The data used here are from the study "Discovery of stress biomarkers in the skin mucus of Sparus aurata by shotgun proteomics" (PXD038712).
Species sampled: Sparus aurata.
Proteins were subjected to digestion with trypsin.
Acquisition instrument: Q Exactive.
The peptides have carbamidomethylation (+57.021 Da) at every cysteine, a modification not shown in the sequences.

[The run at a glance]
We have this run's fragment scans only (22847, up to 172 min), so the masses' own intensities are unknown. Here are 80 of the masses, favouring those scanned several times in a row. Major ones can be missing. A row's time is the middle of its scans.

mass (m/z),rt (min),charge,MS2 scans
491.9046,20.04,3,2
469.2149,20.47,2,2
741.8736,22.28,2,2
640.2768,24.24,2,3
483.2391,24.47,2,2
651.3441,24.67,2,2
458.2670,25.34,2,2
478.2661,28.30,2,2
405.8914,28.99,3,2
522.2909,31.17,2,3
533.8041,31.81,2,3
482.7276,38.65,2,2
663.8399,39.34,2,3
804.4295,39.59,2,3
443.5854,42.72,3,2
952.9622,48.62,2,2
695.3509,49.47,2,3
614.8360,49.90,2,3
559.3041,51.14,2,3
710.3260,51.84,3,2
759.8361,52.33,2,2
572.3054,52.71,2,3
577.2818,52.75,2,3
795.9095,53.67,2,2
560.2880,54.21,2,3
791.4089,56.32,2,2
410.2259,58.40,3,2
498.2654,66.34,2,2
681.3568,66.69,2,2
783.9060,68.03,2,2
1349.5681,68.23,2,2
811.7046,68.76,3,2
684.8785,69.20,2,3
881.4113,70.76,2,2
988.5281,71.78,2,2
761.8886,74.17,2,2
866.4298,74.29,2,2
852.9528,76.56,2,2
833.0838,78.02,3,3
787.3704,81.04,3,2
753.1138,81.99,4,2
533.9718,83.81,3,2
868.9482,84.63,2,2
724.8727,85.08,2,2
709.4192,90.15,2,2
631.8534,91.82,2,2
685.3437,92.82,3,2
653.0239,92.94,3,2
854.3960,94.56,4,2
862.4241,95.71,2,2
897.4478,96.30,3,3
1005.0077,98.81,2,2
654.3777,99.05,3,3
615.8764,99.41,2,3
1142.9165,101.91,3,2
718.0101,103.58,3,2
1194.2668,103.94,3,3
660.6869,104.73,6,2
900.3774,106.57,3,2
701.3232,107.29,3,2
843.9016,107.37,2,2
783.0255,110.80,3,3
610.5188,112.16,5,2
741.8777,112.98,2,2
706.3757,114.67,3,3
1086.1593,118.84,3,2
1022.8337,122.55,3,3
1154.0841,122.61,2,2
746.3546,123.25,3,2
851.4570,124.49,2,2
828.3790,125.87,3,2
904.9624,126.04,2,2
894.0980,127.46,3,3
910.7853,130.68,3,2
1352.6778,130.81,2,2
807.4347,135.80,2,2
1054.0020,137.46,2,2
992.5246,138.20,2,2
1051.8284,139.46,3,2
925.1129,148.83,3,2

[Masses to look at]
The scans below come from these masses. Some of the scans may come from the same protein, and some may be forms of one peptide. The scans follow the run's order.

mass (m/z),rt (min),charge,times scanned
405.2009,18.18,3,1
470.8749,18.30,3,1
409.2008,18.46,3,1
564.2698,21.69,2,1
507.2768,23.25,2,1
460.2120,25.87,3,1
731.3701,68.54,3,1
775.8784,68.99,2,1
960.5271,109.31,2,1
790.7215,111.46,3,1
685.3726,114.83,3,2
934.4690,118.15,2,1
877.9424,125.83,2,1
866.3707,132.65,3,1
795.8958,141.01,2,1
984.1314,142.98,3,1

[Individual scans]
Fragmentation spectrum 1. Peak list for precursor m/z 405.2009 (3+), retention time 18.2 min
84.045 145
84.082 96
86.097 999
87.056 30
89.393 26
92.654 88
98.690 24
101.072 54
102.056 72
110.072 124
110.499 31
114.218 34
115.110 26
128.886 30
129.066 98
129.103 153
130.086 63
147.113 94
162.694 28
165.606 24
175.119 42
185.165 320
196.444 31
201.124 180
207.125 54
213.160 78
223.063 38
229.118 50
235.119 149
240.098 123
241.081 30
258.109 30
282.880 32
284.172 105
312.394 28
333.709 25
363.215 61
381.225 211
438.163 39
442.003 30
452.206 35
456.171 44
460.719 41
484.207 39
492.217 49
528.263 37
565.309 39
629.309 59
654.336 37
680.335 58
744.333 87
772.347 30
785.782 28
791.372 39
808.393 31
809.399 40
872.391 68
Top candidate: IVEQDTM[Oxidation]PHK 0.99
Assigned peaks: imm. L/I 86.097; a2 185.165; y3 381.225; int(VE-CO) 201.124; y1-H2O 129.103; int(PH) 235.119; imm. E-H2O 84.045; imm. H 110.072; int(EQ-H2O) 240.098; y2 284.172; imm. K-NH3 84.082; y1 147.113; y6 744.333; b2 213.160; imm. E 102.056; y7 872.391; y1-NH3 130.086; y3-H2O 363.215; y5 629.309; y6-CH4SO 680.335; int(PH-CO) 207.125; imm. Q 101.072; int(VE) 229.118; y8-H2O++ 492.217; y5-CH4SO 565.309; y4 528.263; y7-CH4SO 808.393; int(EQ) 258.109

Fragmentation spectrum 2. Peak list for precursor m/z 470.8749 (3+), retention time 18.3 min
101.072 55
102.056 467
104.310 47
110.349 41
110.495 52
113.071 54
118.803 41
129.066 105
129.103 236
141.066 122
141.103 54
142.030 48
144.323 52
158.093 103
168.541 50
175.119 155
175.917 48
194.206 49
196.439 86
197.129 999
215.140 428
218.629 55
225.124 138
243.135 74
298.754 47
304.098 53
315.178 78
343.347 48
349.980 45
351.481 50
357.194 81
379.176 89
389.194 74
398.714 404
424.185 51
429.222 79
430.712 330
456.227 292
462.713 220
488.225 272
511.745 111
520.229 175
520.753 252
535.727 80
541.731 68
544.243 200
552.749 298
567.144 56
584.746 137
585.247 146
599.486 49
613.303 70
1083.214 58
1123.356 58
Top candidate: ELEDM[Oxidation]RQNGM[Oxidation]R 0.99
Assigned peaks: a1 102.056; a2 215.140; y7-CH4SO++ 430.712; y9-CH4SO++ 552.749; y8-CH4SO++ 488.225; y7++ 462.713; y8++ 520.229; y1 175.119; y9++ M+1 585.247; b2-H2O 225.124; y9++ 584.746; y1-NH3 158.093; y3 379.176; y6-CH4SO++ 357.194; y4-CH4SO 429.222; y3-CH4SO 315.178; b2 243.135; y6++ 389.194; imm. Q 101.072

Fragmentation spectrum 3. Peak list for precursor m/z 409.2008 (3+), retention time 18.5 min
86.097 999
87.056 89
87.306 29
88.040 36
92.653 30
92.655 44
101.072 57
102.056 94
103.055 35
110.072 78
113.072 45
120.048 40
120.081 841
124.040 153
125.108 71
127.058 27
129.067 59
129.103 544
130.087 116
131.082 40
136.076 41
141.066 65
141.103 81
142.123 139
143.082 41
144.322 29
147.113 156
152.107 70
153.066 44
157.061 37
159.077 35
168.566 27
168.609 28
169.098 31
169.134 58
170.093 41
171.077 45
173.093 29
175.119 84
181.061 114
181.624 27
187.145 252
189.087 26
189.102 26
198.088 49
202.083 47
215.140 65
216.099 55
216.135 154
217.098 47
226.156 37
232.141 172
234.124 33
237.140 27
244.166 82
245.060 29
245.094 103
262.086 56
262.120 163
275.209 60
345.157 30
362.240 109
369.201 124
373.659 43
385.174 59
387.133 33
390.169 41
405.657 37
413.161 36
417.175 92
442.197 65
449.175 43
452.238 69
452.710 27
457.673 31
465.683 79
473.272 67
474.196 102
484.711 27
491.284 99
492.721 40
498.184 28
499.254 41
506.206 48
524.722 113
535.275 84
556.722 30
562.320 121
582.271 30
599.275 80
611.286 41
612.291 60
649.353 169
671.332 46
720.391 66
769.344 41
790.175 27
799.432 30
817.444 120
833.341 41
Top candidate: FNM[Oxidation]PASAESKK 0.99
Assigned peaks: imm. F 120.081; y1-H2O 129.103; y6 649.353; b2 262.120; y1 147.113; y5 562.320; y8 817.444; y1-NH3 130.087; y3 362.240; b2-NH3 245.094; y4 491.284; imm. E 102.056; imm. N 87.056; y4-H2O 473.272; y7 720.391; y2 275.209; b4 506.206; a2 234.124; y8-H2O 799.432; b3-CH4SO 345.157; y3++ 181.624; y4-H2O++ 237.140

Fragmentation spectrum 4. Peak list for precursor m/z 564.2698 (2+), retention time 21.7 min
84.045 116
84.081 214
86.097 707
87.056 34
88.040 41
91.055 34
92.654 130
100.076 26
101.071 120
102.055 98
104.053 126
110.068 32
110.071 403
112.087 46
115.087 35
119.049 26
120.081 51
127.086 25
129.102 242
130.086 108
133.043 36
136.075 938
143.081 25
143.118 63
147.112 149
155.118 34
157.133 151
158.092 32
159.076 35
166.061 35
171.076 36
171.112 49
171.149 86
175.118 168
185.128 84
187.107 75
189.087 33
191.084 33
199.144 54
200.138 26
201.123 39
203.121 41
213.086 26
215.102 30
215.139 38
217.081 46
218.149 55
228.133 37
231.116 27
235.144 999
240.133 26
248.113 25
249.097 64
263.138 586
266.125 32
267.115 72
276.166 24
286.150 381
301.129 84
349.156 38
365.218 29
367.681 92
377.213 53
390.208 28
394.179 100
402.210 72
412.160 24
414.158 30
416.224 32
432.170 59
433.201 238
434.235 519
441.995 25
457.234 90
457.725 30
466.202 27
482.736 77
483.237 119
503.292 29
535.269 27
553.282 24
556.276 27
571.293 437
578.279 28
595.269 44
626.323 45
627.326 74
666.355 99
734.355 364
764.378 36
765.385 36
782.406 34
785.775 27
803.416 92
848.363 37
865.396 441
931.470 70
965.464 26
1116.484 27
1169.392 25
Top candidate: YVMYHGTTR 0.99
Assigned peaks: a2 235.144; imm. Y 136.075; b2 263.138; y4 434.235; y7 865.396; y5 571.293; imm. H 110.071; y5++ 286.150; y6 734.355; y7++ 433.201; y1 175.118; imm. M 104.053; b3 394.179; y6++ 367.681; int(YH) 301.129; y8++ 482.736; int(MYH) 432.170; y3 377.213; imm. R-NH3 112.087; int(VM-CO) 203.121; y7-NH3 848.363; int(GT) 159.076; y1-NH3 158.092; y4-H2O 416.224; int(VM) 231.116; y5-H2O 553.282; y2 276.166

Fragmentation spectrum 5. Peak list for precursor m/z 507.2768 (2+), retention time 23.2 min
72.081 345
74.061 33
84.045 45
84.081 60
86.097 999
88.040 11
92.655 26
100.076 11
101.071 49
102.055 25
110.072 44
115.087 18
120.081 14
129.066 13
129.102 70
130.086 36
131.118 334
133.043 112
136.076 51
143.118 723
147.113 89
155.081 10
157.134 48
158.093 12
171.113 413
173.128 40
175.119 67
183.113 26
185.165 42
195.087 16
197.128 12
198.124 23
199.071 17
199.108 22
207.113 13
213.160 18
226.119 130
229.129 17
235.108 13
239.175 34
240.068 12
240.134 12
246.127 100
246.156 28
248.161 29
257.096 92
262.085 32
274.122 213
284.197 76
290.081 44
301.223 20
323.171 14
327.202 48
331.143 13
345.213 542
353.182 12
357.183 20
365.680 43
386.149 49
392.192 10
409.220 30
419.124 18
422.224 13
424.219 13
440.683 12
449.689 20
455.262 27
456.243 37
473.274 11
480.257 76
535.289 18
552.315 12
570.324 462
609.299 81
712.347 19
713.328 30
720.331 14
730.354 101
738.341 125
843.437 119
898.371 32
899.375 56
Top candidate: AVLCPQPTK 0.99
Assigned peaks: imm. L/I 86.097; a2 143.118; y3 345.213; y5 570.324; b2 171.113; imm. V 72.081; int(LC) 274.122; int(PQ) 226.119; y7 843.437; imm. C(cam) 133.043; y6 730.354; int(LC-CO) 246.127; y1 147.113; b3 284.197; y1-H2O 129.102; imm. K-NH3 84.081; int(CPQ) 386.149; imm. Q 101.071; y3-H2O 327.202; imm. Q-NH3 84.045; y6++ 365.680; int(VL-CO) 185.165; y4-NH3 456.243; y1-NH3 130.086; imm. T 74.061; y6-NH3 713.328; y2 248.161; y4-H2O 455.262; int(PQ-CO) 198.124; int(PT) 199.108; y6-H2O 712.347; int(VL) 213.160; int(PQP) 323.171; int(PQPT) 424.219; y7++ 422.224; y5-H2O 552.315; y4 473.274

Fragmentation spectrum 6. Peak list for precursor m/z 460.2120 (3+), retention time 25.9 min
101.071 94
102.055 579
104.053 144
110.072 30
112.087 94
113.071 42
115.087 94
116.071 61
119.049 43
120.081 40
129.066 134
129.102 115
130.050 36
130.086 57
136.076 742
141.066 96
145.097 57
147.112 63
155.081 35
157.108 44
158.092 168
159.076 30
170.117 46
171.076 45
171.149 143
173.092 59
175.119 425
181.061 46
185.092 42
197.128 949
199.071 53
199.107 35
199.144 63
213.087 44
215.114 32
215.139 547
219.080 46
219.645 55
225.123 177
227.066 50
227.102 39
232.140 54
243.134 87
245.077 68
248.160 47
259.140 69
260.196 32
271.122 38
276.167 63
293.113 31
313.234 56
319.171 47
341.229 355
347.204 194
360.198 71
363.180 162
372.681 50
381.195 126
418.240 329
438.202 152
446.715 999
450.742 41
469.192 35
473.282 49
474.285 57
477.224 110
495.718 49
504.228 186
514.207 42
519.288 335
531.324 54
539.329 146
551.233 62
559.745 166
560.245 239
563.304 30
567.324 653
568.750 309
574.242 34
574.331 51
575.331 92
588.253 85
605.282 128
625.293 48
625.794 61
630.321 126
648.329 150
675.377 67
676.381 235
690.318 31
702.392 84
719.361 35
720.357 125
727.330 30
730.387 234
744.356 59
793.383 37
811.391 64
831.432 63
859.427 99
Compared with scan 2, this peptide measures about 31.99 Da lighter. The peaks in common include that scan's b2 and y1. Shifted by that mass, divided by the ion's charge: that scan's y7++ to 446.715, y8++ to 504.228, y9++ to 568.750.
Top candidate: ELEDMRQNGMR 0.99
Assigned peaks: y7++ 446.715; a1 102.055; a2 215.139; y1 175.119; y9++ 568.750; y8++ 504.228; b2-H2O 225.123; y1-NH3 158.092; y9-H2O++ 559.745; y3 363.180; y7-NH3++ 438.202; imm. M 104.053; y5 605.282; y6++ 381.195; y4 477.224; imm. R-NH3 112.087; imm. Q 101.071; b2 243.134; y5-NH3 588.253; y10++ M+1 625.794; y6-NH3 744.356; y6-NH3++ 372.681; y8-NH3++ 495.718; y10++ 625.293; y1-H2O 157.108; b4-H2O 469.192
Another precursor seems to contribute: RLAPEYETAATR, charge 3, m/z 459.91; its peaks: y2 276.167; b3 341.229; y3 347.204; y4 418.240; y5 519.288; b5 567.324; y6 648.329; b6 730.387; y7 811.391; b7 859.427

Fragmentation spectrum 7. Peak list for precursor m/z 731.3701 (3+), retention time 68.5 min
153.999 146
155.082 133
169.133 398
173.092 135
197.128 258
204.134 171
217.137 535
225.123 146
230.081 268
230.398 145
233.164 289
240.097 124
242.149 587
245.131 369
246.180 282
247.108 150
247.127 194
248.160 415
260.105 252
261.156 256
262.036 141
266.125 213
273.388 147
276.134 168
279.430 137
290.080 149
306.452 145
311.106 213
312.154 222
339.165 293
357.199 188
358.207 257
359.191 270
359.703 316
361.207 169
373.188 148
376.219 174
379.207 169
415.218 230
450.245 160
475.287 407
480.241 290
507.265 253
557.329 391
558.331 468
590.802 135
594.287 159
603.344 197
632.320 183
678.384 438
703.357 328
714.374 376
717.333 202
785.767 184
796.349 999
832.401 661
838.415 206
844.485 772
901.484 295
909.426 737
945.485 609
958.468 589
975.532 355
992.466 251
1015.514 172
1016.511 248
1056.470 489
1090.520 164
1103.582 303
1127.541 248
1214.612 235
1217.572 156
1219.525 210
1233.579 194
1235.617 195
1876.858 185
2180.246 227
Top candidate: LQHAGPPQEMQMLQQVQTK 0.99
Assigned peaks: y7 844.485; b9 958.468; b2 242.149; y2 248.160; y4 475.287; y6-NH3 714.374; b5-H2O++ 245.131; y8 975.532; y9 1103.582; y3-NH3 359.191; y3-H2O 358.207; b5 507.265; b8++ 415.218; int(HAG) 266.125; y5 603.344; y6-H2O++ 357.199; y3 376.219; b3 379.207; b4 450.245; b11 1217.572; int(QML) 373.188; b2-NH3 225.123
Another precursor seems to contribute: GALYM[Oxidation]ISDASGTMK, charge 2, m/z 730.84; its peaks: y6 594.287; y8 796.349; y9 909.426; y10 1056.470; y11 1219.525

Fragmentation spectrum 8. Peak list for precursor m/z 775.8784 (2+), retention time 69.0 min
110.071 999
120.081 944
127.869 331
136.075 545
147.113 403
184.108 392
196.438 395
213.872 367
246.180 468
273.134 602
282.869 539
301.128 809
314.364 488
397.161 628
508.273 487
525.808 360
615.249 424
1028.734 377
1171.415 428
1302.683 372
Top candidate: HYNAELESVDFVK 0.90
Assigned peaks: imm. H 110.071; imm. F 120.081; b2 301.128; b3-H2O 397.161; a2 273.134; imm. Y 136.075; y4 508.273; y2 246.180; b5 615.249; y1 147.113

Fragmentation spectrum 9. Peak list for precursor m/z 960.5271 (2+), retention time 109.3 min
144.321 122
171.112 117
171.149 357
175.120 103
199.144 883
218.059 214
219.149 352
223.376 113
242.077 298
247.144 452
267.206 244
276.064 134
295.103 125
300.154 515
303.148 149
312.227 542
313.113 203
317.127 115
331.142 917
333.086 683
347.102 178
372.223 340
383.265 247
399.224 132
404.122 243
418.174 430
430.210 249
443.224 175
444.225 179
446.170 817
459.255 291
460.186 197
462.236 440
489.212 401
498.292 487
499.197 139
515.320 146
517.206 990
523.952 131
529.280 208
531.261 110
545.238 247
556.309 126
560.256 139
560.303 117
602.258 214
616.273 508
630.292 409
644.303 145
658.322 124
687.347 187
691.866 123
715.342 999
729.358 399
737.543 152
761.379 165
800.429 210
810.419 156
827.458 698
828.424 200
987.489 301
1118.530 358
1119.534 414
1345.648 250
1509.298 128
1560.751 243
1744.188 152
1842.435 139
Top candidate: not identified
Part of the spectrum fits: FVLSGANIMCPGLTSPGAK, charge 2, m/z 960.49; its peaks: b2 247.144; y4 372.223; y5 459.255; y6 560.303; y9 827.458; y10 987.489; y11 1118.530; y16 1560.751

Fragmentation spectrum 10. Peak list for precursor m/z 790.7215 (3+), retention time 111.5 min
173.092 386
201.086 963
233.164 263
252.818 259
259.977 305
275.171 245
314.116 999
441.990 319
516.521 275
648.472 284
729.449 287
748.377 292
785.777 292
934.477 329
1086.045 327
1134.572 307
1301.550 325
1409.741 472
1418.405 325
Top candidate: EAMATSEELGQDLEHVELLQK 0.60; alternatively another sequence or form 0.40
Assigned peaks: b3-H2O 314.116; b2 201.086; a2 173.092; y6 729.449; y2 275.171

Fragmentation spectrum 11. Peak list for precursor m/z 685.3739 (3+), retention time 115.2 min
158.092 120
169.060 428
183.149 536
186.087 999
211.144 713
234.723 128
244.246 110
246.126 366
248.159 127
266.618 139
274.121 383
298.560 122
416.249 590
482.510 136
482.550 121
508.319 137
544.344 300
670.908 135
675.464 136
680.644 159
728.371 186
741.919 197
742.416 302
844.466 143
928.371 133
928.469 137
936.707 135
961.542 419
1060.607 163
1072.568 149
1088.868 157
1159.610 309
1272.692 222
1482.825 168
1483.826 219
Top candidate: GQICLPIISVENWKPATK 0.99
Assigned peaks: b2 186.087; int(LP) 211.144; y4 416.249; int(LP-CO) 183.149; b2-NH3 169.060; int(IC) 274.121; int(IC-CO) 246.126; y10 1159.610; y13++ M+1 742.416; y5 544.344; y11 1272.692; y13 M+1 1483.826; y13++ 741.919; y13 1482.825; y9 1072.568; y7 844.466; y2 248.159; a2 158.092

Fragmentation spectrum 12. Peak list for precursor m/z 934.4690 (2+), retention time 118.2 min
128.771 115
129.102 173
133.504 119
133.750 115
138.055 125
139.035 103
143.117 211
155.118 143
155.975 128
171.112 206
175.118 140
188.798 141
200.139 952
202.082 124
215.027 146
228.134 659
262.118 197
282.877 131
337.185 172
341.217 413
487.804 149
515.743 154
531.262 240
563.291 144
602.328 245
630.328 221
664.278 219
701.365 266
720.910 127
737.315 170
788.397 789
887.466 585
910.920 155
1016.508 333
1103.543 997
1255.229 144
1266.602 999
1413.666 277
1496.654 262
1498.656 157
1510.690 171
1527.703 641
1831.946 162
Top candidate: NLLNFYSEVSAVNNQR 0.99
Assigned peaks: y11 1266.602; y10 1103.543; a2 200.139; y7 788.397; b2 228.134; y13 1527.703; y8 887.466; b3 341.217; y9 1016.508; y12 1413.666; y6 701.365; b5 602.328; y4 531.262; y5 630.328; int(AV-CO) 143.117; int(AV) 171.112; int(NF) 262.118; y13-NH3 1510.690; y1 175.118

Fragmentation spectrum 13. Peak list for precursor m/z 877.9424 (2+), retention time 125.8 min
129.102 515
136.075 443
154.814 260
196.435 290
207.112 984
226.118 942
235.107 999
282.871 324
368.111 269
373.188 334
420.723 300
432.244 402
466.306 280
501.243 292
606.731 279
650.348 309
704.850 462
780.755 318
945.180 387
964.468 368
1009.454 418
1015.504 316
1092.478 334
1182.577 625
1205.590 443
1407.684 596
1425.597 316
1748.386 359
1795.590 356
Top candidate: SFIPQFQEGAFAN[Deamidated]GKL 0.75; alternatively another sequence or form 0.25
Assigned peaks: b2 235.107; a2 207.112; y11 1182.577; y13 1407.684; y4 432.244; int(PQF) 373.188; y6 650.348; int(PQFQ) 501.243

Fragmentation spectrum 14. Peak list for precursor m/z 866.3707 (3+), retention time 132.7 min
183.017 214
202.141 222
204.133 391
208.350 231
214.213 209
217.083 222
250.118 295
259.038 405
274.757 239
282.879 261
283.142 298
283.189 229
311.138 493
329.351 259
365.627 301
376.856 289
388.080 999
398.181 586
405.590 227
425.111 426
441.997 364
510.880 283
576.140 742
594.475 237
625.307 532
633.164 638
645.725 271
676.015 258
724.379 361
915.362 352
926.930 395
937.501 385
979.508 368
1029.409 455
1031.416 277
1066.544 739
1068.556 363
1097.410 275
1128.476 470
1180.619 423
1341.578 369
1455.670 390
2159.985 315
Top candidate: unknown

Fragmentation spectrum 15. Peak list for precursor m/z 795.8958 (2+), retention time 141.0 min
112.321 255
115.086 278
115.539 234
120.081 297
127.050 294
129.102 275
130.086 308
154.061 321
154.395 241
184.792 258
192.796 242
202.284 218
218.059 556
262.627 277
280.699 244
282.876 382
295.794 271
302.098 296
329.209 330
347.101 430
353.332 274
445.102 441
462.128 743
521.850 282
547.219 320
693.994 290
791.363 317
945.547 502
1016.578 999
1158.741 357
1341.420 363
Top candidate: CGEDIALQIVDMVK 0.90
Assigned peaks: y9 1016.578; b4 462.128; b2 218.059; y8 945.547; b3 347.101; y1-NH3 130.086; int(GED) 302.098; y1-H2O 129.102

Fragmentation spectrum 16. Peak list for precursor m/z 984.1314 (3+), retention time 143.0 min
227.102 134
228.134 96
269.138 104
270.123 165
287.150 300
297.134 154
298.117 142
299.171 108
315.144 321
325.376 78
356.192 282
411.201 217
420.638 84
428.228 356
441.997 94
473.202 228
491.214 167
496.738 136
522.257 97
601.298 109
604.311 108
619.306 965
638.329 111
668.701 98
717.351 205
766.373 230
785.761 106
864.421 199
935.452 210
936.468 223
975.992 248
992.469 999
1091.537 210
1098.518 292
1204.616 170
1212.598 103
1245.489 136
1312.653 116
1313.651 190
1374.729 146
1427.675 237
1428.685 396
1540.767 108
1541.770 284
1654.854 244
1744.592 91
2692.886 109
Top candidate: NIQVDESNCMAWQGIIVPEFPPYDK 0.90
Assigned peaks: y8 992.469; y5 619.306; b3 356.192; y6 766.373; int(PPYD) 473.202; y9 1091.537; y10 1204.616; y12 1374.729; y8++ 496.738; b11-NH3 1245.489; y5-H2O 601.298; int(QGI) 299.171; y4 522.257; b2 228.134

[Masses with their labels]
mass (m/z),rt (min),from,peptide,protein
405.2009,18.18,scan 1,IVEQDTM[Oxidation]PHK,a variant or close relative of RNA helicase (A0A671TVN7)
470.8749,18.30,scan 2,ELEDM[Oxidation]RQNGM[Oxidation]R,ube2l3a
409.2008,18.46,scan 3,FNM[Oxidation]PASAESKK,sarnp
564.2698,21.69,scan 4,YVMYHGTTR,PARP catalytic domain-containing protein (A0A671XHZ7)
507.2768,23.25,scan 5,AVLCPQPTK,rac2
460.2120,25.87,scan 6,ELEDMRQNGMR,ube2l3a
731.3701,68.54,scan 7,LQHAGPPQEMQMLQQVQTK,Serpin B6 (A0A671Z396)
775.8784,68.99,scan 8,HYNAELESVDFVK,Serpin B6 (A0A671Z396)
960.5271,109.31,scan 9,unknown,-
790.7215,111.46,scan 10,EAMATSEELGQDLEHVELLQK (uncertain),"SPTAN1, if the peptide is right"
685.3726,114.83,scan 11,GQICLPIISVENWKPATK,ube2l3a
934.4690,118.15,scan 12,NLLNFYSEVSAVNNQR,Envoplakin-like (A0A671TZM8)
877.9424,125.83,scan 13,SFIPQFQEGAFAN[Deamidated]GKL (uncertain),"BABAM2, if the peptide is right"
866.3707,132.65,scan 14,unknown,-
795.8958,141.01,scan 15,CGEDIALQIVDMVK,PHGDH
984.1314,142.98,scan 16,NIQVDESNCMAWQGIIVPEFPPYDK,ube2l3a

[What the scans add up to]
- Scans 2, 6, 11 and 16: 3 peptides of E2 ubiquitin-conjugating enzyme (ube2l3a, A0A671TQB6). These scans cover residues 10-20, 24-48 and 83-100 of its 154 residues.
- Scans 7 and 8: 2 peptides of Serpin B6 (LOC115569725, A0A671Z396). These scans cover residues 69-87 and 156-168 of its 425 residues.